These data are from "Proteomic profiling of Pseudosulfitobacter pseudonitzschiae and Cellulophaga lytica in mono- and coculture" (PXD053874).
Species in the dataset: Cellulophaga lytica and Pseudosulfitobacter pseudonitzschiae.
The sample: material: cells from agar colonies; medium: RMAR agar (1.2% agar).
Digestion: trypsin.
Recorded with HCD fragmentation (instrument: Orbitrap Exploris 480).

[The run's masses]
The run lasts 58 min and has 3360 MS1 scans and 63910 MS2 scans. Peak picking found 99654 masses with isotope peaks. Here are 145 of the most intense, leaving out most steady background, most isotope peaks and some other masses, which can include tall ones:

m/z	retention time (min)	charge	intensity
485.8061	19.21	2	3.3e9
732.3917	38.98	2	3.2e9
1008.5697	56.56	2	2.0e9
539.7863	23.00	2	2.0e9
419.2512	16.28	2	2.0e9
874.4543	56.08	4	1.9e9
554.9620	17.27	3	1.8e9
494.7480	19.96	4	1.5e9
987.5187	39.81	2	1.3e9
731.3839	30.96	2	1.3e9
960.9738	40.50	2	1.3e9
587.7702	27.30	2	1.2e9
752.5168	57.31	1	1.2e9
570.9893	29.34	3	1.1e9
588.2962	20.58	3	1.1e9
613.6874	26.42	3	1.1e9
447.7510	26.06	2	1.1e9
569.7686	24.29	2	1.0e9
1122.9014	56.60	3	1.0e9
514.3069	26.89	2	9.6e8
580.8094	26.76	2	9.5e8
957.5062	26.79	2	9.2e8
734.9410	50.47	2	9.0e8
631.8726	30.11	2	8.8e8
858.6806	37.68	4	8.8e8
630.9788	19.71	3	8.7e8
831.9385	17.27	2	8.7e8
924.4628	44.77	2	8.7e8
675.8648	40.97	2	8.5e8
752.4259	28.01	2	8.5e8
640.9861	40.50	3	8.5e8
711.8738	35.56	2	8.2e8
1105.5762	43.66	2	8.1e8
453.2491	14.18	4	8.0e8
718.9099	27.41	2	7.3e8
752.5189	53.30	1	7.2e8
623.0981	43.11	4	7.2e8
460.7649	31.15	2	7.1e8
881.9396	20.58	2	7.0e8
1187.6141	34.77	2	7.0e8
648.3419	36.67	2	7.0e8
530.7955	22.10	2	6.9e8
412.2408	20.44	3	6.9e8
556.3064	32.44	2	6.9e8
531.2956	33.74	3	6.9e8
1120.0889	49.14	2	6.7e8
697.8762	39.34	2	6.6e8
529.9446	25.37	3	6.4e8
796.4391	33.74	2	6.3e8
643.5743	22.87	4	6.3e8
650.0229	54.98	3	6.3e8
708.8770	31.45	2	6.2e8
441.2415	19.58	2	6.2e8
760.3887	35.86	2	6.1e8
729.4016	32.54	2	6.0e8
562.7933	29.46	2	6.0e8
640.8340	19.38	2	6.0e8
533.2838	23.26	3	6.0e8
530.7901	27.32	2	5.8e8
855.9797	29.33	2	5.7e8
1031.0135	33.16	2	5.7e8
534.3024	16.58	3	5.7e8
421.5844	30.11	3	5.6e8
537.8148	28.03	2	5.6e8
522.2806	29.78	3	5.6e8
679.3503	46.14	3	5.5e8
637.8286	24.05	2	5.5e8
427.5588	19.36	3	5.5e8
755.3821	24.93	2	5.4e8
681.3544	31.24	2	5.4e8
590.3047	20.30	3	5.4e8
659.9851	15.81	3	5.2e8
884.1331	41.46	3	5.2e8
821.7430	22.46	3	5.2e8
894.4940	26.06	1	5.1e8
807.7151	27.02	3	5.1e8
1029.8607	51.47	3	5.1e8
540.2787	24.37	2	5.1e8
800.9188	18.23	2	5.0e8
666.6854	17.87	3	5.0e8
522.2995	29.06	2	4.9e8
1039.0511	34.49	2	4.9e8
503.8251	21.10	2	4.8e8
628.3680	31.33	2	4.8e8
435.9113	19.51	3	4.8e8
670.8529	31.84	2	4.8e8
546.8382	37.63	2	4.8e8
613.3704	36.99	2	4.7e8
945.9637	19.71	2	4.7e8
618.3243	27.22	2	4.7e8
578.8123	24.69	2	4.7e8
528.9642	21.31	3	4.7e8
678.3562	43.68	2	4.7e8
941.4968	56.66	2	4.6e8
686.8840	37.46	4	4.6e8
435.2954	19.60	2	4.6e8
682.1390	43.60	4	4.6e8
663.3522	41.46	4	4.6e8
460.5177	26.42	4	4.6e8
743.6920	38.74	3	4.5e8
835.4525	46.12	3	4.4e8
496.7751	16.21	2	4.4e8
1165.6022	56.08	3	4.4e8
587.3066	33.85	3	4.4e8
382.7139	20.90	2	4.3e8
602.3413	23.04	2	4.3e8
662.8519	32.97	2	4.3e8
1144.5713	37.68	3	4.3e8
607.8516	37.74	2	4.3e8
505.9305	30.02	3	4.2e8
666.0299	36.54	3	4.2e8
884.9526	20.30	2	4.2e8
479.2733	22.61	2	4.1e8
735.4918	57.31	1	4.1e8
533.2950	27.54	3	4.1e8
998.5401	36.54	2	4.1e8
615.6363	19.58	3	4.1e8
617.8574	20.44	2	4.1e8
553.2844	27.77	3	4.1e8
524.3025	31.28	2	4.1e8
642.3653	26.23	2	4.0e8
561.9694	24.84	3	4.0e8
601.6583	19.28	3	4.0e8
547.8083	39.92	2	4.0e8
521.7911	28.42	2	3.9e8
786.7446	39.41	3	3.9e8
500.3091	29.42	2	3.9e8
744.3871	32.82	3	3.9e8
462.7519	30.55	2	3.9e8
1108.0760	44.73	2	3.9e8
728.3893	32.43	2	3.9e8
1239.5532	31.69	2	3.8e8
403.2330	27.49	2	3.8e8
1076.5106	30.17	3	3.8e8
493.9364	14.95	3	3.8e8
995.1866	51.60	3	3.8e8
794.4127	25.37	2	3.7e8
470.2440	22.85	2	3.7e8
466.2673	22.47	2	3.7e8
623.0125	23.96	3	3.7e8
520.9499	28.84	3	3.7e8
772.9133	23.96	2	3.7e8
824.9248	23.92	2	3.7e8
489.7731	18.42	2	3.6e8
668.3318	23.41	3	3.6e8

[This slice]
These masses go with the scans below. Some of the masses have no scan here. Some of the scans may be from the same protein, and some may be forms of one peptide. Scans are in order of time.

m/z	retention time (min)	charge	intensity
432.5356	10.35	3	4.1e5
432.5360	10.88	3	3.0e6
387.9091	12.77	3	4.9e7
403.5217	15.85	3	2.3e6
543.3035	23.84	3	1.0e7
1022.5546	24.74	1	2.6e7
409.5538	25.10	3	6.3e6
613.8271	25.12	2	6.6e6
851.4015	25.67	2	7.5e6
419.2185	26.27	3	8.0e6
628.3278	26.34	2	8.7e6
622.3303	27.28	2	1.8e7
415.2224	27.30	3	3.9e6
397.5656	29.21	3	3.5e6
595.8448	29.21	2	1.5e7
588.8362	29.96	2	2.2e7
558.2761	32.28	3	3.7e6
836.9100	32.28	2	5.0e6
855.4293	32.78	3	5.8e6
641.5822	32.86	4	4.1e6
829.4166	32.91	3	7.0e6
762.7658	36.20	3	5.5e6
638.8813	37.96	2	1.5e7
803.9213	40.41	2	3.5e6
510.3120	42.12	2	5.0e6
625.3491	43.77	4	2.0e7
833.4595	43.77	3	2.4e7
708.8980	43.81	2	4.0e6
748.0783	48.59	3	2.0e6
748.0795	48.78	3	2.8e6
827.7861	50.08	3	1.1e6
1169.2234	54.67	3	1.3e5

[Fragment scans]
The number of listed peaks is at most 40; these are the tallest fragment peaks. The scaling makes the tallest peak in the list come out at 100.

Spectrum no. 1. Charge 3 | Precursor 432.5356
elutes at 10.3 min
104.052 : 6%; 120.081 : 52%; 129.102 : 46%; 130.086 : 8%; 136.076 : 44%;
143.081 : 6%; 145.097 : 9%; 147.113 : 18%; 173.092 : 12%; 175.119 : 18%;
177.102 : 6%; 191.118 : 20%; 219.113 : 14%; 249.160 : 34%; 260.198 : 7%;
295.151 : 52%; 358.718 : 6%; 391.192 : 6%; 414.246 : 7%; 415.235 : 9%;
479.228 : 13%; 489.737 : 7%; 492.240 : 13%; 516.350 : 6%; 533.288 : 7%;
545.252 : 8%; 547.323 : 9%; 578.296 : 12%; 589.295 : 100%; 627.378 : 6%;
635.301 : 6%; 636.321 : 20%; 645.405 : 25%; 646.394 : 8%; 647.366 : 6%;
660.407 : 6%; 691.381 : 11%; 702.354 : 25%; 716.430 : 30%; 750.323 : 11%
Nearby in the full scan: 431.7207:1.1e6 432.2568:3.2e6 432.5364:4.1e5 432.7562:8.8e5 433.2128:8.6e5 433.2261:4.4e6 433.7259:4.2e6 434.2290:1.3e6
Match: STESDDKINMR
Probability: 90%
Matched peaks: 104.052 -> immonium M | 175.119 -> y1 | 489.737 -> y8++ | 533.288 -> y4 | 545.252 -> y9-H2O++

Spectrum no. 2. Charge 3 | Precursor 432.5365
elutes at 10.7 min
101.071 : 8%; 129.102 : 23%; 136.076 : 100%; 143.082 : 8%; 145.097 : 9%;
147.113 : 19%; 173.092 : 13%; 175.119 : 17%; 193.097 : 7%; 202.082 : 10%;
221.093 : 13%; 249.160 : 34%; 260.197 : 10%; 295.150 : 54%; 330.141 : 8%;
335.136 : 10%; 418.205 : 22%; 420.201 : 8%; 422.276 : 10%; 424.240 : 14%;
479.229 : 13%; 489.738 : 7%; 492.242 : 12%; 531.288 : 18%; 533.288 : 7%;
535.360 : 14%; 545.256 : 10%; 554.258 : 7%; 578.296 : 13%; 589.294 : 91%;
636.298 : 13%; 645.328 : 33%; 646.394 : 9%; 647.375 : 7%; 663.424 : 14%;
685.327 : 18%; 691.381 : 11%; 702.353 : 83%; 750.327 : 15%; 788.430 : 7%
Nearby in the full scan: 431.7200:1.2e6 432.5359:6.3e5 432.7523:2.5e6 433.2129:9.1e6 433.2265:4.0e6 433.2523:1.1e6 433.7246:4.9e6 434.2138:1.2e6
The same precursor as scan 1 and at about the same time. Recurring here: scan 1's y1, y4 and y8++.
Match: STESDDKINMR
Probability: 90%
Matched peaks: 175.119 -> y1 | 420.201 -> y3 | 489.738 -> y8++ | 533.288 -> y4 | 545.256 -> y9-H2O++ | 554.258 -> y9++
Likely interfering peptide: YGNINER/2 at m/z 433.21, with 221.093 -> b2 | 335.136 -> b3 | 418.205 -> y3 | 531.288 -> y4 | 645.328 -> y5 | 702.353 -> y6

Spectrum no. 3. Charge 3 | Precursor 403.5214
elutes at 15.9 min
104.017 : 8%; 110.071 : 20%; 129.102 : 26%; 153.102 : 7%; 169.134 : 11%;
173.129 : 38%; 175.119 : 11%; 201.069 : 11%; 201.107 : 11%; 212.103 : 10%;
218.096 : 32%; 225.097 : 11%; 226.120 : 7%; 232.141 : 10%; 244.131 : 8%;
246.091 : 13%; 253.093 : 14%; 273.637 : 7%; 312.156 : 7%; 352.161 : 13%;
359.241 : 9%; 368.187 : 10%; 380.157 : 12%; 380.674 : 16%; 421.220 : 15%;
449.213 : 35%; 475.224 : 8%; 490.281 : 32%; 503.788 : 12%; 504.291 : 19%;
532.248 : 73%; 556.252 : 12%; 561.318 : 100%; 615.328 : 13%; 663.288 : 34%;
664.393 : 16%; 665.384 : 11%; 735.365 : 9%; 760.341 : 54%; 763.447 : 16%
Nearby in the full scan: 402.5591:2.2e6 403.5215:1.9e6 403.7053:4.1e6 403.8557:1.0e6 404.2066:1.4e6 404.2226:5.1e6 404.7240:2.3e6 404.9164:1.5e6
Match: no confident match

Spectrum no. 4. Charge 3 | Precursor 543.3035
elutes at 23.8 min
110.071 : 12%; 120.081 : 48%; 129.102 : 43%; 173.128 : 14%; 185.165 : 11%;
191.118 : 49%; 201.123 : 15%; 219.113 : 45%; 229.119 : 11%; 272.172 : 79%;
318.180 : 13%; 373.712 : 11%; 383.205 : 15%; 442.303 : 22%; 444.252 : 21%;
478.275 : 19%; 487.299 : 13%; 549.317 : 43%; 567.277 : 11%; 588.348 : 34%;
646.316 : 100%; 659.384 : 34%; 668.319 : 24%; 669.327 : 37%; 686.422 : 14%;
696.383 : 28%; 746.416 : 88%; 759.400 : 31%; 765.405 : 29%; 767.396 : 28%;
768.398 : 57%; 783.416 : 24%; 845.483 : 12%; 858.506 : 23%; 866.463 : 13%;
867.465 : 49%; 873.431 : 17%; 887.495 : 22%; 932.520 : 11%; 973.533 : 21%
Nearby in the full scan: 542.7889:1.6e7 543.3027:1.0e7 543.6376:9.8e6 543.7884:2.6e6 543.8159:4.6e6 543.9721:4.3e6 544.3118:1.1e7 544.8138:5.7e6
Match: HLNLAFSVSATSRPK
Probability: 99%
Matched peaks: 110.071 -> immonium H | 120.081 -> immonium F | 129.102 -> y1-H2O | 373.712 -> y7++ | 383.205 -> b7-H2O++ | 478.275 -> b4 | 487.299 -> y4 | 549.317 -> b5 | 588.348 -> y5 | 659.384 -> y6 | 696.383 -> b6 | 746.416 -> y7 | 765.405 -> b7-H2O | 783.416 -> b7 | 845.483 -> y8 | 932.520 -> y9
Likely interfering peptide: AFVVTGAYEK/2 at m/z 542.79, with 219.113 -> b2 | 318.180 -> b3 | 567.277 -> y5 | 767.396 -> y7 | 866.463 -> y8

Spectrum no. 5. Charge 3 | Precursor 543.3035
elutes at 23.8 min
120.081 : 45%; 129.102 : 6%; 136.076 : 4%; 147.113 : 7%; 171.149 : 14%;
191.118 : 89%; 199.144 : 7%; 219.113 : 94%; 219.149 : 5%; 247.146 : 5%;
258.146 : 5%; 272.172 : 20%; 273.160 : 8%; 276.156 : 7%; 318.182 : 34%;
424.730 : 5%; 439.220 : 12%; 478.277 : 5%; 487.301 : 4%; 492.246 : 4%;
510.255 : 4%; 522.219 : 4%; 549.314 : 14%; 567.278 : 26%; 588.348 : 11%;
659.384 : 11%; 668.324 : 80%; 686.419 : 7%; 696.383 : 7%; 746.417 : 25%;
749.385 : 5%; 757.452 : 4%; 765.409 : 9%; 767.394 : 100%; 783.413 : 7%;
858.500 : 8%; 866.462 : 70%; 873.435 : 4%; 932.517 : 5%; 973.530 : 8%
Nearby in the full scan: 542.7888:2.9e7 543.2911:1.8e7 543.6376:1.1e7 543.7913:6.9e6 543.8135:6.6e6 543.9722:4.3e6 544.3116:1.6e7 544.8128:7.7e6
The same precursor as scan 4 and at about the same time. Recurring here: that scan's b5, b6, b7, y4, y5, y6, y7 and y9.
Match: HLNLAFSVSATSRPK
Probability: 99%
Matched peaks: 120.081 -> immonium F | 129.102 -> y1-H2O | 147.113 -> y1 | 478.277 -> b4 | 487.301 -> y4 | 549.314 -> b5 | 588.348 -> y5 | 659.384 -> y6 | 696.383 -> b6 | 746.417 -> y7 | 765.409 -> b7-H2O | 783.413 -> b7 | 932.517 -> y9
Likely interfering peptide: AFVVTGAYEK/2 at m/z 542.79, with 219.113 -> b2 | 276.156 -> y2 | 318.182 -> b3 | 439.220 -> y3 | 510.255 -> y4 | 567.278 -> y5 | 668.324 -> y6 | 767.394 -> y7 | 866.462 -> y8

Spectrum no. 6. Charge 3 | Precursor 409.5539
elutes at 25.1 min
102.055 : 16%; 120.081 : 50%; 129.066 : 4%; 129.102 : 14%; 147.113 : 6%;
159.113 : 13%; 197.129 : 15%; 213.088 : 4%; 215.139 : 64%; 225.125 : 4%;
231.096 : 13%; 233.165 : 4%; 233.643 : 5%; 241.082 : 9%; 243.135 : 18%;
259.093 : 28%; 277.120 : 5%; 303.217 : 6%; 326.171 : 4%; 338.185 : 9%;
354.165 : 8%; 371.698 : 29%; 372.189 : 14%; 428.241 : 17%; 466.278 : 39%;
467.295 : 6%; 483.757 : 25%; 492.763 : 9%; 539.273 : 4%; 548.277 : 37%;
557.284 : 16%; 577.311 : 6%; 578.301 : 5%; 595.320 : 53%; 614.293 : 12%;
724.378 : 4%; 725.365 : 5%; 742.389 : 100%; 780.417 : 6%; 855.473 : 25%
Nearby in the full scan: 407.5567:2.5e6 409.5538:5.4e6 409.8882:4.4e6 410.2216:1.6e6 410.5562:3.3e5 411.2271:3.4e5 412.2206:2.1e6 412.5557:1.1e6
Match: LEEIFEYRK
Probability: 99%
Matched peaks: 102.055 -> immonium E | 120.081 -> immonium F | 129.102 -> y1-H2O | 147.113 -> y1 | 215.139 -> a2 | 225.125 -> b2-H2O | 231.096 -> int(EE-CO) | 233.643 -> y3++ | 241.082 -> int(EE-H2O) | 243.135 -> b2 | 259.093 -> int(EE) | 277.120 -> int(FE) | 303.217 -> y2 | 354.165 -> b3-H2O | 371.698 -> y5++ | 428.241 -> y6++ | 466.278 -> y3 | 483.757 -> y7-H2O++ | 492.763 -> y7++ | 548.277 -> y8-H2O++ | 557.284 -> y8++ | 577.311 -> y4-H2O | 595.320 -> y4 | 724.378 -> y5-H2O | 725.365 -> y5-NH3 | 742.389 -> y5 | 855.473 -> y6

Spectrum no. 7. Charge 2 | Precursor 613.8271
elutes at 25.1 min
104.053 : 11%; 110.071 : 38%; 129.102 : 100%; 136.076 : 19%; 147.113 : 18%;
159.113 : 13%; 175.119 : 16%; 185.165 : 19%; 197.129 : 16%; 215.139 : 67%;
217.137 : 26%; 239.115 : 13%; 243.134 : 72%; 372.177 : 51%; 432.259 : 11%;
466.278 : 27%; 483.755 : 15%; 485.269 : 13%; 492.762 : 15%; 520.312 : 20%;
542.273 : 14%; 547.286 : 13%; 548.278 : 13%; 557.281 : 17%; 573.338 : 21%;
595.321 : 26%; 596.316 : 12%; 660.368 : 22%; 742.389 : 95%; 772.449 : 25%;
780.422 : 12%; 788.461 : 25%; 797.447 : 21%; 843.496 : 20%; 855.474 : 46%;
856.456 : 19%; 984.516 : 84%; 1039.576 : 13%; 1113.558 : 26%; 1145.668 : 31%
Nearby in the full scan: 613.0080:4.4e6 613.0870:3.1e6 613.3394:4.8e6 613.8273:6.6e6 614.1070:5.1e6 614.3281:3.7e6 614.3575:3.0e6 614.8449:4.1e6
Same neutral mass as scan 6, at another charge and at about the same time. Recurring here: that scan's b2, y1, y3, y4, y5, y6, y7++ and y8++.
Match: LEEIFEYRK
Probability: 99%
Matched peaks: 129.102 -> y1-H2O | 136.076 -> immonium Y | 147.113 -> y1 | 215.139 -> a2 | 243.134 -> b2 | 372.177 -> b3 | 466.278 -> y3 | 483.755 -> y7-H2O++ | 492.762 -> y7++ | 548.278 -> y8-H2O++ | 557.281 -> y8++ | 595.321 -> y4 | 742.389 -> y5 | 855.474 -> y6 | 984.516 -> y7 | 1113.558 -> y8
Likely interfering peptide: HTIIATGSKPSTLPFIKLDKER/4 at m/z 613.86, with 175.119 -> y1 | 239.115 -> b2 | 432.259 -> y3 | 547.286 -> y4 | 660.368 -> y5 | 788.461 -> y6 | 1145.668 -> y9

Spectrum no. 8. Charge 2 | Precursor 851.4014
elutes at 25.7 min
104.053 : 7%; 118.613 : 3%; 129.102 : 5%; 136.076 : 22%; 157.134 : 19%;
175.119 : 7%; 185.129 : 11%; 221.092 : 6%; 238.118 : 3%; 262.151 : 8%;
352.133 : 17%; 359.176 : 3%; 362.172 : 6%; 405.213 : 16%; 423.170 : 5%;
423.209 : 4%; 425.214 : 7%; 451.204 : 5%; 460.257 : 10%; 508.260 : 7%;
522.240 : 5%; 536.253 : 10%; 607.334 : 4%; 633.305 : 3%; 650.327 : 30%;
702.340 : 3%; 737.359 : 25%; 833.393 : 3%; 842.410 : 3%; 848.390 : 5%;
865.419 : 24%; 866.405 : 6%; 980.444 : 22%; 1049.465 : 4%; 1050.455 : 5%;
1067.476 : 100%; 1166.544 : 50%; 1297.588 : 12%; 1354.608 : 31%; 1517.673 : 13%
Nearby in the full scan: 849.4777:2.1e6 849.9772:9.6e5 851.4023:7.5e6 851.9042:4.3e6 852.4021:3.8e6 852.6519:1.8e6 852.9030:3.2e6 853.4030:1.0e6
Match: AIYGMVSDQSPQYSR
Probability: 99%
Matched peaks: 104.053 -> immonium M | 136.076 -> immonium Y | 157.134 -> a2 | 175.119 -> y1 | 185.129 -> b2 | 221.092 -> int(YG) | 262.151 -> y2 | 352.133 -> int(YGM) | 405.213 -> b4 | 425.214 -> y3 | 451.204 -> int(YGMV) | 508.260 -> a5 | 536.253 -> b5 | 633.305 -> y5-NH3 | 650.327 -> y5 | 737.359 -> y6 | 848.390 -> y7-NH3 | 865.419 -> y7 | 980.444 -> y8 | 1049.465 -> y9-H2O | 1050.455 -> y9-NH3 | 1067.476 -> y9 | 1166.544 -> y10 | 1297.588 -> y11 | 1354.608 -> y12 | 1517.673 -> y13

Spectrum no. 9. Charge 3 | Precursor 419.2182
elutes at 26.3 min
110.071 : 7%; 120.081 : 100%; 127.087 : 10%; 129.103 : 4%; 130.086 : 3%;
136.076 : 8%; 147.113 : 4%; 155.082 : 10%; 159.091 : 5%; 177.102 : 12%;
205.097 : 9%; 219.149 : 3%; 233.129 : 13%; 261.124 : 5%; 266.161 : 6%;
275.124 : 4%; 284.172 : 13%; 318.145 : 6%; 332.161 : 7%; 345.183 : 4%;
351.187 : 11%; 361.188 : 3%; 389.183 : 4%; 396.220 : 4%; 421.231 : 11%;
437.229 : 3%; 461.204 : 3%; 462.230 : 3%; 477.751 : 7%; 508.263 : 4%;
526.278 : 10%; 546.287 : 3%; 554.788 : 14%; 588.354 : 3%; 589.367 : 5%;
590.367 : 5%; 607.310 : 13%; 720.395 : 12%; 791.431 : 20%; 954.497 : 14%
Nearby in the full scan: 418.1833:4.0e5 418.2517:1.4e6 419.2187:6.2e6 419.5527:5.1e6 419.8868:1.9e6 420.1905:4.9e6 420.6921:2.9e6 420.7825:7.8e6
Match: FGPYALWHHK
Probability: 99%
Matched peaks: 110.071 -> immonium H | 120.081 -> immonium F | 127.087 -> int(GP-CO) | 129.103 -> y1-H2O | 130.086 -> y1-NH3 | 136.076 -> immonium Y | 147.113 -> y1 | 155.082 -> int(GP) | 159.091 -> immonium W | 177.102 -> a2 | 205.097 -> b2 | 233.129 -> int(PY-CO) | 261.124 -> int(PY) | 266.161 -> y2-H2O | 275.124 -> int(HH) | 284.172 -> y2 | 318.145 -> int(GPY) | 332.161 -> int(PYA) | 351.187 -> y8+++ | 389.183 -> int(GPYA) | 396.220 -> y6++ | 421.231 -> y3 | 437.229 -> int(LWH) | 461.204 -> int(WHH) | 477.751 -> y7++ | 508.263 -> int(ALWH) | 526.278 -> y8++ | 554.788 -> y9++ | 607.310 -> y4 | 720.395 -> y5 | 791.431 -> y6 | 954.497 -> y7

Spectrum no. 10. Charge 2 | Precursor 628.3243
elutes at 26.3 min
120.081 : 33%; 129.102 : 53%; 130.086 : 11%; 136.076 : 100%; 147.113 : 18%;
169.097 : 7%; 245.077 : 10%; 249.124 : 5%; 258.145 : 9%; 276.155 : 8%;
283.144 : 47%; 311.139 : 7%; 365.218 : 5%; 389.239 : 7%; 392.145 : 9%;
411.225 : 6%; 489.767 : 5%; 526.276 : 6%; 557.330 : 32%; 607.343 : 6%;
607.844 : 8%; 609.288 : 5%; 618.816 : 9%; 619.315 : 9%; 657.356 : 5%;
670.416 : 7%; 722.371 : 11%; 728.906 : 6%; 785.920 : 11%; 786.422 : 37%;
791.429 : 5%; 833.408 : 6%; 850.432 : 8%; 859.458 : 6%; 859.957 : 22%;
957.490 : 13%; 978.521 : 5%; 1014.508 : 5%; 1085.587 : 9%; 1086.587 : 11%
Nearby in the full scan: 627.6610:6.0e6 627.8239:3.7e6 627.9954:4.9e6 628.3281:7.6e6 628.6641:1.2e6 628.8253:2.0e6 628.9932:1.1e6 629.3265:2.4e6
Match: EFKQLEDFAK via the M+1 peak
Probability: 90%
Matched peaks: 120.081 -> immonium F | 129.102 -> y1-H2O | 130.086 -> y1-NH3 | 147.113 -> y1 | 249.124 -> a2 | 365.218 -> y3 | 392.145 -> int(EDF) | 489.767 -> y8++ | 609.288 -> y5 | 618.816 -> precursor-H2O++ | 619.315 -> precursor-H2O++ 13C | 722.371 -> y6 | 833.408 -> y7-NH3 | 850.432 -> y7 | 978.521 -> y8
Likely interfering peptide: YFDEIKKGDDIPALEK/3 at m/z 627.66, with 276.155 -> y2 | 311.139 -> b2 | 389.239 -> y3 | 557.330 -> y5 | 670.416 -> y6 | 957.490 -> y9 | 1085.587 -> y10

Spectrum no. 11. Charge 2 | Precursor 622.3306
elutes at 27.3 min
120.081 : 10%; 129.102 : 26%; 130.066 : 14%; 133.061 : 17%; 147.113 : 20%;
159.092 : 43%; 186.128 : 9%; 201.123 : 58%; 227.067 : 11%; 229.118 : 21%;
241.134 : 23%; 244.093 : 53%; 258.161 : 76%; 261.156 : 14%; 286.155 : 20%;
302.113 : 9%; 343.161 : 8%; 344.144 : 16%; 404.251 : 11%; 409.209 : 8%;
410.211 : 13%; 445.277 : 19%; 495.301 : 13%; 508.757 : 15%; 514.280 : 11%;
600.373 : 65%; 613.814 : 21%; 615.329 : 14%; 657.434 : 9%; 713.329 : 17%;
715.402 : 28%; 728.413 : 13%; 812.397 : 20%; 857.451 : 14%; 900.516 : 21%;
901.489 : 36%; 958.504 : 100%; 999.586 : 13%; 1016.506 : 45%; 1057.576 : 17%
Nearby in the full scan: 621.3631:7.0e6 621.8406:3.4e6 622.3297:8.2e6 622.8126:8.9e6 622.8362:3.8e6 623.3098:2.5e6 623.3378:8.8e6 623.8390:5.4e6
Match: WVTEITHMVK
Probability: 99%
Matched peaks: 129.102 -> y1-H2O | 147.113 -> y1 | 159.092 -> immonium W | 258.161 -> a2 | 286.155 -> b2 | 514.280 -> y4 | 613.814 -> precursor-NH3++ | 615.329 -> y5 | 728.413 -> y6 | 857.451 -> y7 | 958.504 -> y8 | 1057.576 -> y9
Likely interfering peptide: DQVNELVALNK/2 at m/z 621.84, with 244.093 -> b2 | 261.156 -> y2 | 343.161 -> b3 | 445.277 -> y4 | 657.434 -> y6 | 900.516 -> y8 | 999.586 -> y9

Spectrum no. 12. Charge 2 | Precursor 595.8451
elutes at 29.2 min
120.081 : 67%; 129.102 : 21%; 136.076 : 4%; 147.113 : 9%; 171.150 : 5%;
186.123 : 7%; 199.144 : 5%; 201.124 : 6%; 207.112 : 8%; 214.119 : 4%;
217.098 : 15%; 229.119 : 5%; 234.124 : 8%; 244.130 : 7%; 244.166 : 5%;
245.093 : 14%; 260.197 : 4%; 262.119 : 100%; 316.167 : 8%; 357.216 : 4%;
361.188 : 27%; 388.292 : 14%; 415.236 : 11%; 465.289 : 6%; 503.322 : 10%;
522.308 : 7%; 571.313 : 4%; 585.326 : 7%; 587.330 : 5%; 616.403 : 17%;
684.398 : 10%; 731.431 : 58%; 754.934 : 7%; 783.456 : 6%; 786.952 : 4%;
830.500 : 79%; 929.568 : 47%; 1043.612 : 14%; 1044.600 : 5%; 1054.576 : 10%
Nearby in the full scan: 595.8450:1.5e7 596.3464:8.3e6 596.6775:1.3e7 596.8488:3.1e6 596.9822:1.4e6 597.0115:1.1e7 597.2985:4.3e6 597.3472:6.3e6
Match: FNVVDIDKLK
Probability: 99%
Matched peaks: 120.081 -> immonium F | 129.102 -> y1-H2O | 147.113 -> y1 | 171.150 -> int(VV-CO) | 186.123 -> int(NV-CO) | 199.144 -> int(VV) | 201.124 -> int(DI-CO) | 214.119 -> int(NV) | 229.119 -> int(DI) | 234.124 -> a2 | 244.130 -> int(DK) | 245.093 -> b2-NH3 | 260.197 -> y2 | 262.119 -> b2 | 357.216 -> y6-H2O++ | 361.188 -> b3 | 388.292 -> y3 | 465.289 -> y8++ | 503.322 -> y4 | 522.308 -> y9++ | 587.330 -> precursor-NH3++ | 616.403 -> y5 | 731.431 -> y6 | 830.500 -> y7 | 929.568 -> y8 | 1043.612 -> y9

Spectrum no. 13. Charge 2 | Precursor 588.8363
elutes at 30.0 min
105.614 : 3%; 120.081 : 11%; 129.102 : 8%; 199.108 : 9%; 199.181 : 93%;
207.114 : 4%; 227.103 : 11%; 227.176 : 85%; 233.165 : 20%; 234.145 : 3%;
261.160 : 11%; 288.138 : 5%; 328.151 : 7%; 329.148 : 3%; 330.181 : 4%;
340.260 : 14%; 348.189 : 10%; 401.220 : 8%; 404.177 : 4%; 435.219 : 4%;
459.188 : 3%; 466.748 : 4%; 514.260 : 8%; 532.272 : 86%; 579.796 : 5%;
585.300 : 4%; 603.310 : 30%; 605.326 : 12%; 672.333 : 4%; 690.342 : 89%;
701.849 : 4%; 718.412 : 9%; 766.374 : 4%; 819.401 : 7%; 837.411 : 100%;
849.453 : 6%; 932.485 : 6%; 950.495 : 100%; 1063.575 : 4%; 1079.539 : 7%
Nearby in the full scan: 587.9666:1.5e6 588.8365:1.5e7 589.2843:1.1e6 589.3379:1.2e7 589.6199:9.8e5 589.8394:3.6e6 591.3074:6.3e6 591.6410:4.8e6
Match: LIIFSAPSGSGK
Probability: 99%
Matched peaks: 120.081 -> immonium F | 129.102 -> y1-H2O | 199.181 -> a2 | 227.176 -> b2 | 233.165 -> int(IF-CO) | 261.160 -> int(IF) | 329.148 -> int(PSGS) | 330.181 -> y4-H2O | 340.260 -> b3 | 348.189 -> y4 | 435.219 -> y5 | 466.748 -> y10-H2O++ | 514.260 -> y6-H2O | 532.272 -> y6 | 585.300 -> y7-H2O | 603.310 -> y7 | 672.333 -> y8-H2O | 690.342 -> y8 | 819.401 -> y9-H2O | 837.411 -> y9 | 932.485 -> y10-H2O | 950.495 -> y10 | 1063.575 -> y11
Likely interfering peptide: LKLVKPGNPLDPETMIGSQVSK/4 at m/z 588.58, with 234.145 -> y2 | 605.326 -> y6 | 718.412 -> y7 | 849.453 -> y8 | 1079.539 -> y10

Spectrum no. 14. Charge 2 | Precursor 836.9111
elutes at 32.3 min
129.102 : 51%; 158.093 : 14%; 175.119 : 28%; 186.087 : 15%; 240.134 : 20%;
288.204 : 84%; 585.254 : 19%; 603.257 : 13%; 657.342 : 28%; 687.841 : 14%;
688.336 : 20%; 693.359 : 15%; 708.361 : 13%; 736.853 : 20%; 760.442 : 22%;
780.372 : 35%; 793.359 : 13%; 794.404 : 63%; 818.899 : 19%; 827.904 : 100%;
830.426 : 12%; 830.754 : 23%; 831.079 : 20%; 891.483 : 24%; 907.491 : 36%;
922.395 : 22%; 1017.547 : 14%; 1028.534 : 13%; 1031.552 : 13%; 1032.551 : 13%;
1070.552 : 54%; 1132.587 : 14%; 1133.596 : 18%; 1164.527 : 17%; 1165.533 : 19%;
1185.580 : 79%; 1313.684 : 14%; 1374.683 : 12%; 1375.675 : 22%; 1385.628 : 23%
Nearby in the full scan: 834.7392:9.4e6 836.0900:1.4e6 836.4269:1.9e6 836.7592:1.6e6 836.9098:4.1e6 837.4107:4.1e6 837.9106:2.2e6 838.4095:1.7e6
Match: ETEKDYITEEFLR
Probability: 99%
Matched peaks: 158.093 -> y1-NH3 | 175.119 -> y1 | 288.204 -> y2 | 585.254 -> b5-H2O | 603.257 -> b5 | 657.342 -> y10++ | 693.359 -> y5 | 794.404 -> y6 | 827.904 -> precursor-H2O++ | 907.491 -> y7 | 1070.552 -> y8 | 1185.580 -> y9 | 1313.684 -> y10

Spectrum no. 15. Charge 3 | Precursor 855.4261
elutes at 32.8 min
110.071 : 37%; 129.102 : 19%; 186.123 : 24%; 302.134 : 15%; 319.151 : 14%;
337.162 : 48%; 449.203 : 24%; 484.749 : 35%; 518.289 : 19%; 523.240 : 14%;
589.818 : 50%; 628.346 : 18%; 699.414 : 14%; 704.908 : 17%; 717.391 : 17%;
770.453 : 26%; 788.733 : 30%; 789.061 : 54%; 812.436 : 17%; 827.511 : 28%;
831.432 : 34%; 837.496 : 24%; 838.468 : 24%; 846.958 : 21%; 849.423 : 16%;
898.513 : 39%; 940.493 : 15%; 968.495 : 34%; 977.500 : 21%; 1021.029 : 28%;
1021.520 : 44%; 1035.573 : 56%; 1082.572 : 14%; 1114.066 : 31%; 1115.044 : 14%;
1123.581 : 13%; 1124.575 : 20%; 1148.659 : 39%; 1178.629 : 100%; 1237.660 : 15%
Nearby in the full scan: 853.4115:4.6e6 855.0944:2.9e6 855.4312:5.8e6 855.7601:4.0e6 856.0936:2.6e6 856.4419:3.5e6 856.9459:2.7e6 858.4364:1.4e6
Match: AQHWSNFMGLNVPIHNGAETLAR via the M+1 peak
Probability: 90%
Matched peaks: 110.071 -> immonium H | 302.134 -> int(AET) | 319.151 -> b3-H2O | 337.162 -> b3 | 484.749 -> y9++ | 523.240 -> b4 | 589.818 -> y11++ | 717.391 -> y7 | 788.733 -> y21+++ | 789.061 -> y21+++ 13C | 831.432 -> y8 | 846.958 -> y16++ | 849.423 -> precursor-NH3+++ | 968.495 -> y9 | 977.500 -> y18++ | 1021.029 -> y19++ | 1114.066 -> y20++ | 1178.629 -> y11

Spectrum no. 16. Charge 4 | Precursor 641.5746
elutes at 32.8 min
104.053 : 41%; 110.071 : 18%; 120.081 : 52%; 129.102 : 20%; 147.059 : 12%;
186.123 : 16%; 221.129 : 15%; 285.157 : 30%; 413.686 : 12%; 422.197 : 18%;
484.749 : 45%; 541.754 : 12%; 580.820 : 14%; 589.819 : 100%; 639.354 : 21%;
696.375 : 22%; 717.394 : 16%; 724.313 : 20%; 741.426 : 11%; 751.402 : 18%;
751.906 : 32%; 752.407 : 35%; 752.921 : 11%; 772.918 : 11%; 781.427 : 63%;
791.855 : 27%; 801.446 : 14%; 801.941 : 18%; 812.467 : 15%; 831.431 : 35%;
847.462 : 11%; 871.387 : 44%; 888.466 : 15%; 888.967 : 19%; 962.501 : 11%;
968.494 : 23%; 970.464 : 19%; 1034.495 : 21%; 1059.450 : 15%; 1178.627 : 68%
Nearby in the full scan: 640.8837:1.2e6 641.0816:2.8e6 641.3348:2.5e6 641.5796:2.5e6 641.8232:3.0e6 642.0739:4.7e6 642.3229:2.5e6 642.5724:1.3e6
Match: AQHWSNFMGLNVPIHNGAETLAR
Probability: 90%
Matched peaks: 104.053 -> immonium M | 110.071 -> immonium H | 120.081 -> immonium F | 285.157 -> int(GLN) | 484.749 -> y9++ | 580.820 -> y11-H2O++ | 589.819 -> y11++ | 639.354 -> y12++ | 696.375 -> y13++ | 717.394 -> y7 | 724.313 -> b6 | 752.921 -> y14++ | 772.918 -> y15-NH3++ | 781.427 -> y15++ | 831.431 -> y8 | 871.387 -> b7 | 968.494 -> y9 | 1059.450 -> b9 | 1178.627 -> y11

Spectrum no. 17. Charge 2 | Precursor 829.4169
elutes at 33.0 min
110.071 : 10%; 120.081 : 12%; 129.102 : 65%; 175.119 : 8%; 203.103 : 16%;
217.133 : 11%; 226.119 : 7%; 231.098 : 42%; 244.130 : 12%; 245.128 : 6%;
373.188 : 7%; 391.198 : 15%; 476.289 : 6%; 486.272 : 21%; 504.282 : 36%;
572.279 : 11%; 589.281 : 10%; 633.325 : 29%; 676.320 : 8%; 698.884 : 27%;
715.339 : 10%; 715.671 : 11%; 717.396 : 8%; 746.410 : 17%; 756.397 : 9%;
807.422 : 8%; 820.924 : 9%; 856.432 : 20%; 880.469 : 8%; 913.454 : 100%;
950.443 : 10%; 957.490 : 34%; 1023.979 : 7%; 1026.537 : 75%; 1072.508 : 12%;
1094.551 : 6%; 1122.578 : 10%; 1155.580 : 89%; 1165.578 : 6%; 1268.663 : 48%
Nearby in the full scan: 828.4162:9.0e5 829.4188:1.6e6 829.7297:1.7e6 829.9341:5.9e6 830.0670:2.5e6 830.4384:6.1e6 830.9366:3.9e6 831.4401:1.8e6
Match: no reliable match

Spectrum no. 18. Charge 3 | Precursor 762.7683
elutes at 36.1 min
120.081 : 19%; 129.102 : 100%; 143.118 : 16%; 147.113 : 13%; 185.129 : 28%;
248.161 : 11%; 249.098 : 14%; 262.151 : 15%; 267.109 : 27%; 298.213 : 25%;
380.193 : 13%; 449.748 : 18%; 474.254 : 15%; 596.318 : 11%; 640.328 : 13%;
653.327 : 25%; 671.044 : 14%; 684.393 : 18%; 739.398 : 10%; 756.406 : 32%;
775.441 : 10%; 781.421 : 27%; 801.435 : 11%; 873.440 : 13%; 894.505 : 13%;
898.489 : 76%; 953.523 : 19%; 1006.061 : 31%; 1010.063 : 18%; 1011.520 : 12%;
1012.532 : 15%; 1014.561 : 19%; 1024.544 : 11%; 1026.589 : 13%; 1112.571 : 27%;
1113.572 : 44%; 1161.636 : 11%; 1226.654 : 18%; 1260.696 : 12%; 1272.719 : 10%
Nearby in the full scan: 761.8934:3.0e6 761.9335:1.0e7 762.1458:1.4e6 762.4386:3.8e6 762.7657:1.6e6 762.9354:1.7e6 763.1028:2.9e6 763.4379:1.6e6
Match: KFPEQTLAVFVKPPSIDELK
Probability: 90%
Matched peaks: 120.081 -> immonium F | 129.102 -> y1-H2O | 147.113 -> y1 | 449.748 -> y8++ | 640.328 -> int(PEQTLA) | 671.044 -> y18+++ | 801.435 -> y7 | 898.489 -> y8 | 1006.061 -> y18++ | 1014.561 -> b9 | 1026.589 -> y9 | 1161.636 -> b10 | 1260.696 -> b11 | 1272.719 -> y11

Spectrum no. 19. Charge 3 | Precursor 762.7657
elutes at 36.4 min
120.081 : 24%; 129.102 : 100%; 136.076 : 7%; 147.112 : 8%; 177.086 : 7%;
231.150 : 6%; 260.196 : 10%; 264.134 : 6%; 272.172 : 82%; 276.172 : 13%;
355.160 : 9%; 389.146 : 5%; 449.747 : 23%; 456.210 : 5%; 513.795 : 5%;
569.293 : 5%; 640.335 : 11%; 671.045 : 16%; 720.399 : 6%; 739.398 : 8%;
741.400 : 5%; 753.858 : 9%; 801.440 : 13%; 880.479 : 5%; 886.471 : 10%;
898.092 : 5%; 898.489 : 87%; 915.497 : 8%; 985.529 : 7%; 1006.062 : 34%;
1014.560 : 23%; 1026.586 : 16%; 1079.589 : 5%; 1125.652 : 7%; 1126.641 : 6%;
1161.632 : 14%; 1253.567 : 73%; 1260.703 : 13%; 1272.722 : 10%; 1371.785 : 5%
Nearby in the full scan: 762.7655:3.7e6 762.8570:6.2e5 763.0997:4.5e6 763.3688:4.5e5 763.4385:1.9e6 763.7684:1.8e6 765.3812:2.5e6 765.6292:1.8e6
The same precursor as scan 18 and at about the same time. Shared peaks include that scan's y1, y7, y8, y8++, y9, y11, y18++ and y18+++.
Match: KFPEQTLAVFVKPPSIDELK
Probability: 99%
Matched peaks: 120.081 -> immonium F | 129.102 -> y1-H2O | 147.112 -> y1 | 260.196 -> y2 | 276.172 -> b2 | 355.160 -> int(PEQ) | 449.747 -> y8++ | 456.210 -> int(PEQT) | 513.795 -> y9++ | 569.293 -> int(PEQTL) | 640.335 -> int(PEQTLA) | 671.045 -> y18+++ | 801.440 -> y7 | 880.479 -> y8-H2O | 898.489 -> y8 | 915.497 -> b8 | 1006.062 -> y18++ | 1014.560 -> b9 | 1026.586 -> y9 | 1079.589 -> y19++ | 1125.652 -> y10 | 1161.632 -> b10 | 1260.703 -> b11 | 1272.722 -> y11 | 1371.785 -> y12

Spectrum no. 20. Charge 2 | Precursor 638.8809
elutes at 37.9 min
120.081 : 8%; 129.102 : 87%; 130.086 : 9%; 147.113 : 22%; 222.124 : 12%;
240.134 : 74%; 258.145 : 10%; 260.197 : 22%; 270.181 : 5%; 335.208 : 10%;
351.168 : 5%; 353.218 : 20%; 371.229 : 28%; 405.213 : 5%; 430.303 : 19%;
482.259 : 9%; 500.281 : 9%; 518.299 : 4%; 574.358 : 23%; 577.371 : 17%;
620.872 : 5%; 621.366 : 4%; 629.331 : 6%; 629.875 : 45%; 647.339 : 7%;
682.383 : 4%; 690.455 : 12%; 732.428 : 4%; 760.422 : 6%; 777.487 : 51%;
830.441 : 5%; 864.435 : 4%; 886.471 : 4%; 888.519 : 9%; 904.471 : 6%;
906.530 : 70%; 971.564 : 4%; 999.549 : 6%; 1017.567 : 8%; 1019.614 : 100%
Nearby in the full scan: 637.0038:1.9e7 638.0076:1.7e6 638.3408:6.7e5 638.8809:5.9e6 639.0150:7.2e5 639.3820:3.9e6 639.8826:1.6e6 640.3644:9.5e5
Match: EKLESLFGILK
Probability: 99%
Matched peaks: 120.081 -> immonium F | 129.102 -> y1-H2O | 130.086 -> y1-NH3 | 147.113 -> y1 | 240.134 -> b2-H2O | 258.145 -> b2 | 260.197 -> y2 | 353.218 -> b3-H2O | 371.229 -> b3 | 405.213 -> int(SLFG) | 430.303 -> y4 | 482.259 -> b4-H2O | 574.358 -> y10++ | 577.371 -> y5 | 629.875 -> precursor-H2O++ | 682.383 -> b6-H2O | 690.455 -> y6 | 777.487 -> y7 | 886.471 -> b8-H2O | 888.519 -> y8-H2O | 904.471 -> b8 | 906.530 -> y8 | 999.549 -> b9-H2O | 1017.567 -> b9 | 1019.614 -> y9

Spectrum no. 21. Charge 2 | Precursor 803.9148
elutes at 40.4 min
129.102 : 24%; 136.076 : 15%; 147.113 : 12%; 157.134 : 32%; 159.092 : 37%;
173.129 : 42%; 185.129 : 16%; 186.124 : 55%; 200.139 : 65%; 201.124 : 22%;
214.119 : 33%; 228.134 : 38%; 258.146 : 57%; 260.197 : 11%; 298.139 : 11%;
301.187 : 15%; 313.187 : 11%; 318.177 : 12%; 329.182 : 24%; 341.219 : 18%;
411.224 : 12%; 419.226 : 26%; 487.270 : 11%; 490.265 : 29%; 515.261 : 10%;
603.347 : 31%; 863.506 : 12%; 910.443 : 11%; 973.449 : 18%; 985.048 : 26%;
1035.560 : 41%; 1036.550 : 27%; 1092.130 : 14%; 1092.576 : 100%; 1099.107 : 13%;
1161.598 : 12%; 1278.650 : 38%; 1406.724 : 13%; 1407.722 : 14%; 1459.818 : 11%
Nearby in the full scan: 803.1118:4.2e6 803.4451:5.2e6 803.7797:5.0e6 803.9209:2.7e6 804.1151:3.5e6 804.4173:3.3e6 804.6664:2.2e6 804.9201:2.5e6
Match: SLGAWGGDFILATGNK
Probability: 99%
Matched peaks: 129.102 -> y1-H2O | 147.113 -> y1 | 157.134 -> int(LA-CO) | 159.092 -> immonium W | 173.129 -> a2 | 185.129 -> int(LA) | 201.124 -> b2 | 258.146 -> b3 | 301.187 -> a4 | 318.177 -> y3 | 329.182 -> b4 | 419.226 -> y4 | 487.270 -> a5 | 490.265 -> y5 | 515.261 -> b5 | 603.347 -> y6 | 863.506 -> y8 | 1035.560 -> y10 | 1092.576 -> y11 | 1278.650 -> y12 | 1406.724 -> y14 | 1407.722 -> y14 13C

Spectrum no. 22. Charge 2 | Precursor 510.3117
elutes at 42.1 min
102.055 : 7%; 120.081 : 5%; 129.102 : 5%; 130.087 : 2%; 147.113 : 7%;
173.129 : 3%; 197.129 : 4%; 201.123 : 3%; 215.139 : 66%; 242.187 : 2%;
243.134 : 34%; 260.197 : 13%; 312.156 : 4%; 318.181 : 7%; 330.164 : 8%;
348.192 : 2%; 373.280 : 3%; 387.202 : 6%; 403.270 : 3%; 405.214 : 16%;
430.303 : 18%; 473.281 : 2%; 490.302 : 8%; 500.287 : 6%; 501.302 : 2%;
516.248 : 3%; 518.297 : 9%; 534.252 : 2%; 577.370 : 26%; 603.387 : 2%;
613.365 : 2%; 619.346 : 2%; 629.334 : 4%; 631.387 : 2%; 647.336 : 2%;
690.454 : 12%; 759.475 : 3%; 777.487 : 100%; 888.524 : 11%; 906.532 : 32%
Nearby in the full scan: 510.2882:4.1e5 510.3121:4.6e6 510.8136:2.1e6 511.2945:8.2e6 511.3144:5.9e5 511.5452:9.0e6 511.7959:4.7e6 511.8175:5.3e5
Against scan 20, this peptide measures about 257.14 Da lighter. Shared peaks include scan 20's y1, y2, y4, y5, y6, y7 and y8. Moved by the same mass: scan 20's b8 to 647.336 (b6 here).
Match: LESLFGILK
Probability: 99%
Matched peaks: 102.055 -> immonium E | 120.081 -> immonium F | 129.102 -> y1-H2O | 130.087 -> y1-NH3 | 147.113 -> y1 | 173.129 -> int(SL-CO) | 201.123 -> int(SL) | 215.139 -> a2 | 242.187 -> y2-H2O | 243.134 -> b2 | 260.197 -> y2 | 312.156 -> b3-H2O | 318.181 -> int(LFG) | 330.164 -> b3 | 348.192 -> int(SLF) | 373.280 -> y3 | 405.214 -> int(SLFG) | 430.303 -> y4 | 501.302 -> precursor-H2O++ | 577.370 -> y5 | 619.346 -> a6 | 629.334 -> b6-H2O | 647.336 -> b6 | 690.454 -> y6 | 759.475 -> y7-H2O | 777.487 -> y7 | 888.524 -> y8-H2O | 906.532 -> y8

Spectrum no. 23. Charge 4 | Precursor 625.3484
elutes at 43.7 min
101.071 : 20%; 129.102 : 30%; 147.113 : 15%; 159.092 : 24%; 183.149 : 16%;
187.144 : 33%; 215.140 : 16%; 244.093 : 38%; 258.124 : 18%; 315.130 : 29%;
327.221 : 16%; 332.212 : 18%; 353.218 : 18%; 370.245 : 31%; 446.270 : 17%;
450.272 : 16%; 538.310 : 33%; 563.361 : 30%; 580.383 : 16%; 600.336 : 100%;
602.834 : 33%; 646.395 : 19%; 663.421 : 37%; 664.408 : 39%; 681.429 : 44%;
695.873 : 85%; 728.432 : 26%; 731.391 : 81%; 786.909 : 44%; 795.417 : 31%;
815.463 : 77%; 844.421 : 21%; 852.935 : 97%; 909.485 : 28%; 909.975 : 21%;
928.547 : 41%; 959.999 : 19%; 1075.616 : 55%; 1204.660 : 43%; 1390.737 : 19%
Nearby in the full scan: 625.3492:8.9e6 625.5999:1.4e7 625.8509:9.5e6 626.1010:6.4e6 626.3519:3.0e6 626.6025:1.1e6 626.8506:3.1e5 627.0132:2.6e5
Match: QKLPITIDQAWEFLSKPENLK
Probability: 99%
Matched peaks: 101.071 -> a1 | 129.102 -> y1-H2O | 147.113 -> y1 | 159.092 -> immonium W | 187.144 -> int(IT-CO) | 215.140 -> int(IT) | 244.093 -> int(DQ) | 258.124 -> int(AW) | 315.130 -> int(DQA) | 332.212 -> b6-H2O++ | 353.218 -> b3-NH3 | 370.245 -> b3 | 446.270 -> b8-H2O++ | 450.272 -> b4-NH3 | 538.310 -> y9++ | 563.361 -> b5-NH3 | 580.383 -> b5 | 600.336 -> y5 | 602.834 -> y10++ | 663.421 -> b6-H2O | 664.408 -> b6-NH3 | 681.429 -> b6 | 695.873 -> y11++ | 728.432 -> y6 | 731.391 -> y12++ | 786.909 -> y13-NH3++ | 795.417 -> y13++ | 815.463 -> y7 | 844.421 -> y14-NH3++ | 852.935 -> y14++ | 909.485 -> y15++ | 928.547 -> y8 | 959.999 -> y16++ | 1075.616 -> y9 | 1204.660 -> y10 | 1390.737 -> y11

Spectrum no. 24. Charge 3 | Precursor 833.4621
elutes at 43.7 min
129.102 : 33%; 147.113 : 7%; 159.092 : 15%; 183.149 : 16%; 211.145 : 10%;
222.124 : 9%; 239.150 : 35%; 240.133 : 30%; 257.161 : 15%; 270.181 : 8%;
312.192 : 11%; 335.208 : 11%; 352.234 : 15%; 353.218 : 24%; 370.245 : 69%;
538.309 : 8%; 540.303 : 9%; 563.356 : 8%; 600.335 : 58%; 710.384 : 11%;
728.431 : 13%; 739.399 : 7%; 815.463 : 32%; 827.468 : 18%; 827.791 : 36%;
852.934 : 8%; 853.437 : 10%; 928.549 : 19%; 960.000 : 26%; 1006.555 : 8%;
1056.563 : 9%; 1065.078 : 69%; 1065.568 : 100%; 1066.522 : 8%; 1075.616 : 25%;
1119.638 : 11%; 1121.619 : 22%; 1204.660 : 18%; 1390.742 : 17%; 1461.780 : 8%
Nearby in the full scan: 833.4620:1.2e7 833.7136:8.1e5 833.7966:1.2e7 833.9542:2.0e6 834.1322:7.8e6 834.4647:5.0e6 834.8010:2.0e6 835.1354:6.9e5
Same neutral mass as scan 23, at another charge and at about the same time. The peaks in common include that scan's y7, y8, y9, y9++, y10, y11, y14++ and y16++.
Match: QKLPITIDQAWEFLSKPENLK
Probability: 99%
Matched peaks: 129.102 -> y1-H2O | 147.113 -> y1 | 159.092 -> immonium W | 183.149 -> int(LP-CO) | 211.145 -> int(LP) | 239.150 -> b2-H2O | 240.133 -> b2-NH3 | 257.161 -> b2 | 312.192 -> int(PIT) | 352.234 -> b3-H2O | 353.218 -> b3-NH3 | 370.245 -> b3 | 538.309 -> y9++ | 540.303 -> int(PITID) | 563.356 -> b5-NH3 | 600.335 -> y5 | 710.384 -> y18+++ | 728.431 -> y6 | 815.463 -> y7 | 827.791 -> precursor-NH3+++ | 852.934 -> y14++ | 853.437 -> y14++ 13C | 928.549 -> y8 | 960.000 -> y16++ | 1056.563 -> y18-NH3++ | 1065.078 -> y18++ | 1075.616 -> y9 | 1121.619 -> y19++ | 1204.660 -> y10 | 1390.742 -> y11 | 1461.780 -> y12

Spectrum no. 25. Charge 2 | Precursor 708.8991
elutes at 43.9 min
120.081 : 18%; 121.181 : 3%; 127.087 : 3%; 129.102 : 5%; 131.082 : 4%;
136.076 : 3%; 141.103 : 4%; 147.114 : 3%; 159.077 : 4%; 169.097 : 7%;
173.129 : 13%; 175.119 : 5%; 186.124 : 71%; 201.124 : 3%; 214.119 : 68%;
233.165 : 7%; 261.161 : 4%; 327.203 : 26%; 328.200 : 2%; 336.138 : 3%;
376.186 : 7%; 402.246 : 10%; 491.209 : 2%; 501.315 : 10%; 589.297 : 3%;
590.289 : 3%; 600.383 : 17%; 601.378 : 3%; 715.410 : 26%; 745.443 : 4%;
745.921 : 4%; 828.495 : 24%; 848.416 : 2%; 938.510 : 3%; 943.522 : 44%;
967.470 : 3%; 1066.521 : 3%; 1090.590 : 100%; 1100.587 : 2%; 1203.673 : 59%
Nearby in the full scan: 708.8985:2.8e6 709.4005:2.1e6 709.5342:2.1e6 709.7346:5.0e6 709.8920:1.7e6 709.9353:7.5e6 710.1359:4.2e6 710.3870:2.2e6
Match: NVIFDIDVVGGLR
Probability: 99%
Matched peaks: 120.081 -> immonium F | 175.119 -> y1 | 186.124 -> a2 | 214.119 -> b2 | 233.165 -> int(IF-CO) | 261.161 -> int(IF) | 327.203 -> b3 | 328.200 -> y3-NH3 | 376.186 -> int(IFD) | 402.246 -> y4 | 501.315 -> y5 | 589.297 -> b5 | 600.383 -> y6 | 715.410 -> y7 | 828.495 -> y8 | 943.522 -> y9 | 1090.590 -> y10 | 1203.673 -> y11

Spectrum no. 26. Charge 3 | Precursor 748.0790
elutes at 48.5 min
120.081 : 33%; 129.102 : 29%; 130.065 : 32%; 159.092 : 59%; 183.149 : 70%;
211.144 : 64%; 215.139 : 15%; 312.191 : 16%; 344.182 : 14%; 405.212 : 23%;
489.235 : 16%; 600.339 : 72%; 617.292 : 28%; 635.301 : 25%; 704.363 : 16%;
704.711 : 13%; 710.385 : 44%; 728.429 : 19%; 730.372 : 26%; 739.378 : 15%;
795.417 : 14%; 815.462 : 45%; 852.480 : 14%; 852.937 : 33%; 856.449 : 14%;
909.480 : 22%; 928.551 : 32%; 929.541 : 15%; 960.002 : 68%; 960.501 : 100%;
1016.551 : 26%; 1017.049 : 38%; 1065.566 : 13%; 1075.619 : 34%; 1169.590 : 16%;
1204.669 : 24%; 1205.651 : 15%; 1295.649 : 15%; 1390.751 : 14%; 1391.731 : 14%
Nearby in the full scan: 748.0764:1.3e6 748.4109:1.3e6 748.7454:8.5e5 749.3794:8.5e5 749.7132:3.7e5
Against scan 24, the neutral mass is about 256.15 Da lighter. Shared peaks include scan 24's y7, y8, y9, y10, y11, y14++, y16++ and y18+++.
Match: LPITIDQAWEFLSKPENLK
Probability: 99%
Matched peaks: 120.081 -> immonium F | 129.102 -> y1-H2O | 159.092 -> immonium W | 183.149 -> a2 | 211.144 -> b2 | 215.139 -> int(IT) | 312.191 -> int(PIT) | 600.339 -> y5 | 710.385 -> y18+++ | 728.429 -> y6 | 795.417 -> y13++ | 815.462 -> y7 | 852.480 -> b8 | 852.937 -> y14++ | 909.480 -> y15++ | 928.551 -> y8 | 960.002 -> y16++ | 960.501 -> y16++ 13C | 1016.551 -> y17++ | 1017.049 -> y17++ 13C | 1075.619 -> y9 | 1204.669 -> y10 | 1390.751 -> y11

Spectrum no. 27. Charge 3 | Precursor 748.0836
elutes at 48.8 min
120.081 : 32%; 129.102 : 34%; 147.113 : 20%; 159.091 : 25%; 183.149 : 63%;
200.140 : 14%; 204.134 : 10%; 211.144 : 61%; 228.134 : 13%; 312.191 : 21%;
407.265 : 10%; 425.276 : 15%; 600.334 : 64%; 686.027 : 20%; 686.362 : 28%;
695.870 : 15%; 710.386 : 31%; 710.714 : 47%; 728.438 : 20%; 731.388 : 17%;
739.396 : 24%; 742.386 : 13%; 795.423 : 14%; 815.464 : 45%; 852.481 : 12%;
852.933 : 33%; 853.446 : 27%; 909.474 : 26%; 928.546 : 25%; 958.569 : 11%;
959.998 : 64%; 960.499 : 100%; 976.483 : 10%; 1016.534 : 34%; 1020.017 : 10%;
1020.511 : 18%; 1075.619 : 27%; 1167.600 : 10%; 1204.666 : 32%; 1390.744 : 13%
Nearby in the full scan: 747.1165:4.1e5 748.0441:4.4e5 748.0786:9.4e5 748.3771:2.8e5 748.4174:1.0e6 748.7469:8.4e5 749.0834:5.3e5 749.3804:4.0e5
The same precursor as scan 26 and at about the same time. Shared peaks include that scan's y9, y10, y11, y13++, y14++, y15++, y16++ and y17++.
Match: LPITIDQAWEFLSKPENLK
Probability: 90%
Matched peaks: 120.081 -> immonium F | 129.102 -> y1-H2O | 147.113 -> y1 | 159.091 -> immonium W | 183.149 -> a2 | 200.140 -> int(NL-CO) | 211.144 -> b2 | 228.134 -> int(NL) | 312.191 -> int(PIT) | 407.265 -> b4-H2O | 425.276 -> b4 | 600.334 -> y5 | 695.870 -> y11++ | 728.438 -> y6 | 731.388 -> y12++ | 795.423 -> y13++ | 815.464 -> y7 | 852.481 -> b8 | 852.933 -> y14++ | 909.474 -> y15++ | 928.546 -> y8 | 959.998 -> y16++ | 960.499 -> y16++ 13C | 1016.534 -> y17++ | 1075.619 -> y9 | 1167.600 -> b10 | 1204.666 -> y10 | 1390.744 -> y11

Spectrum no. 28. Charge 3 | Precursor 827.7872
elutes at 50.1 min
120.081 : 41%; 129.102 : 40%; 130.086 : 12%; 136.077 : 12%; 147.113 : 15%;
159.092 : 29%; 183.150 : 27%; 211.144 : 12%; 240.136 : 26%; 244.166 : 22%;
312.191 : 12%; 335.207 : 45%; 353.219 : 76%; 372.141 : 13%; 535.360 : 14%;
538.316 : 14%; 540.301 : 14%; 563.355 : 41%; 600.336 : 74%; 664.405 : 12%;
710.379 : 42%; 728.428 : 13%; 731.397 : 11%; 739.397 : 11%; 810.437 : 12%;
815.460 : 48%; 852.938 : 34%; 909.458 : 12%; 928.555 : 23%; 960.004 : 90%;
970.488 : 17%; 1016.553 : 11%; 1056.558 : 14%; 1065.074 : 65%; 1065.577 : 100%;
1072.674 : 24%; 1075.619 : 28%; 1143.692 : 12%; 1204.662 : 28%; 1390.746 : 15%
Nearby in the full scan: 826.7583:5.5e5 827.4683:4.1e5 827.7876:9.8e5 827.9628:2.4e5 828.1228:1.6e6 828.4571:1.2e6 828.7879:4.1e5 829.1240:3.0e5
Against scan 24, this peptide measures about 17.02 Da lighter. The peaks in common include that scan's y9, y9++, y10, y11, y14++, y16++, y18++ and y18+++. Moved by the same mass: that scan's b2 to 240.136, b3 to 353.219.
Match: [Gln->pyro-Glu]-QKLPITIDQAWEFLSKPENLK
Probability: 99%
Matched peaks: 120.081 -> immonium F | 129.102 -> y1-H2O | 130.086 -> y1-NH3 | 147.113 -> y1 | 159.092 -> immonium W | 183.150 -> int(LP-CO) | 211.144 -> int(LP) | 240.136 -> b2 | 312.191 -> int(PIT) | 335.207 -> b3-H2O | 353.219 -> b3 | 535.360 -> a5 | 538.316 -> y9++ | 540.301 -> int(PITID) | 563.355 -> b5 | 600.336 -> y5 | 664.405 -> b6 | 710.379 -> y18+++ | 728.428 -> y6 | 731.397 -> y12++ | 815.460 -> y7 | 852.938 -> y14++ | 928.555 -> y8 | 960.004 -> y16++ | 1016.553 -> y17++ | 1056.558 -> y18-NH3++ | 1065.074 -> y18++ | 1065.577 -> y18++ 13C | 1075.619 -> y9 | 1204.662 -> y10 | 1390.746 -> y11

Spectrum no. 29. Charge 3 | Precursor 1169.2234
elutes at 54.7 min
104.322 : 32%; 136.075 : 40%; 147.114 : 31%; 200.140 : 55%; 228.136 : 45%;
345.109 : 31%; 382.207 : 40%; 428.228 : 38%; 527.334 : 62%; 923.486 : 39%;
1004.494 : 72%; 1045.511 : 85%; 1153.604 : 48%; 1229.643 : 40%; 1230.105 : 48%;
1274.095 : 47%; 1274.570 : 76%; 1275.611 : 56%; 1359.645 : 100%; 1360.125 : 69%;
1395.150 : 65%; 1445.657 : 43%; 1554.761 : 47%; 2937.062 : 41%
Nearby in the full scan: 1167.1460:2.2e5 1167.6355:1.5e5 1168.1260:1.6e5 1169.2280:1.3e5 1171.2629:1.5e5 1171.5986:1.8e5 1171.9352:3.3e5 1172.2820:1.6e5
Match: unidentified

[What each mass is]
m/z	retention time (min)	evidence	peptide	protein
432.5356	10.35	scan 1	STESDDKINMR	gmk
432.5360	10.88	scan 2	STESDDKINMR	gmk
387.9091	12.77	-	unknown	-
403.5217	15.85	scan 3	unknown	-
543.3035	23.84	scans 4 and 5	HLNLAFSVSATSRPK	gmk
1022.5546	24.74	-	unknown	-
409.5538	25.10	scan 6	LEEIFEYRK	Cell division inhibitor (F0REH4)
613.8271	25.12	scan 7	LEEIFEYRK	Cell division inhibitor (F0REH4)
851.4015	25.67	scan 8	AIYGMVSDQSPQYSR	Lipid A biosynthesis acyltransferase (F0RBI4)
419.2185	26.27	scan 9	FGPYALWHHK	Cell division inhibitor (F0REH4)
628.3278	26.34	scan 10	EFKQLEDFAK via the M+1 peak	-
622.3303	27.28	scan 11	WVTEITHMVK	Cell division inhibitor (F0REH4)
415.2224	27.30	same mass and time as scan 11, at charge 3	WVTEITHMVK	Cell division inhibitor (F0REH4)
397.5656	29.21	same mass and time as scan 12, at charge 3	FNVVDIDKLK	Lipid A biosynthesis acyltransferase (F0RBI4)
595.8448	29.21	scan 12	FNVVDIDKLK	Lipid A biosynthesis acyltransferase (F0RBI4)
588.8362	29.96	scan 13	LIIFSAPSGSGK	gmk
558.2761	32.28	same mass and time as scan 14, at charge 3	ETEKDYITEEFLR	Lipid A biosynthesis acyltransferase (F0RBI4)
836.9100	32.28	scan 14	ETEKDYITEEFLR	Lipid A biosynthesis acyltransferase (F0RBI4)
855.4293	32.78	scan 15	AQHWSNFMGLNVPIHNGAETLAR via the M+1 peak	Lipid A biosynthesis acyltransferase (F0RBI4)
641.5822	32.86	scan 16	AQHWSNFMGLNVPIHNGAETLAR	Lipid A biosynthesis acyltransferase (F0RBI4)
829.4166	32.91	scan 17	unknown	-
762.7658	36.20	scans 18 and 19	KFPEQTLAVFVKPPSIDELK	gmk
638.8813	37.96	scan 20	EKLESLFGILK	Cell division inhibitor (F0REH4)
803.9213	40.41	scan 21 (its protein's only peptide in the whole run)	SLGAWGGDFILATGNK	GHMP kinase (F0RCF0) (rests on one peptide)
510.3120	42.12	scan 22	LESLFGILK	Cell division inhibitor (F0REH4)
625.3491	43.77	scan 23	QKLPITIDQAWEFLSKPENLK	Cell division inhibitor (F0REH4)
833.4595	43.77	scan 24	QKLPITIDQAWEFLSKPENLK	Cell division inhibitor (F0REH4)
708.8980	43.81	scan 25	NVIFDIDVVGGLR	gmk
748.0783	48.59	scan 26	LPITIDQAWEFLSKPENLK	Cell division inhibitor (F0REH4)
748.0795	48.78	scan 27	LPITIDQAWEFLSKPENLK	Cell division inhibitor (F0REH4)
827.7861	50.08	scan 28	[Gln->pyro-Glu]-QKLPITIDQAWEFLSKPENLK	Cell division inhibitor (F0REH4)
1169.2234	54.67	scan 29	unknown	-

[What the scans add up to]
- Scans 1, 2, 4, 5, 13, 18, 19 and 25: 5 peptides of Guanylate kinase (gmk, F0RAS7). These scans cover residues 6-17, 29-43, 98-110, 114-133 and 140-150 of its 197 residues.
- Scans 6, 7, 9, 11, 20, 22, 23, 24, 26, 27 and 28: 7 peptides of Cell division inhibitor (Celly_3172, F0REH4). These scans cover residues 10-30, 69-78, 88-97 and 135-154 of its 154 residues.
- Scans 8, 12, 14, 15 and 16: 4 peptides of Lipid A biosynthesis acyltransferase (Celly_2817, F0RBI4). These scans cover residues 95-104, 183-220 and 252-264 of its 295 residues.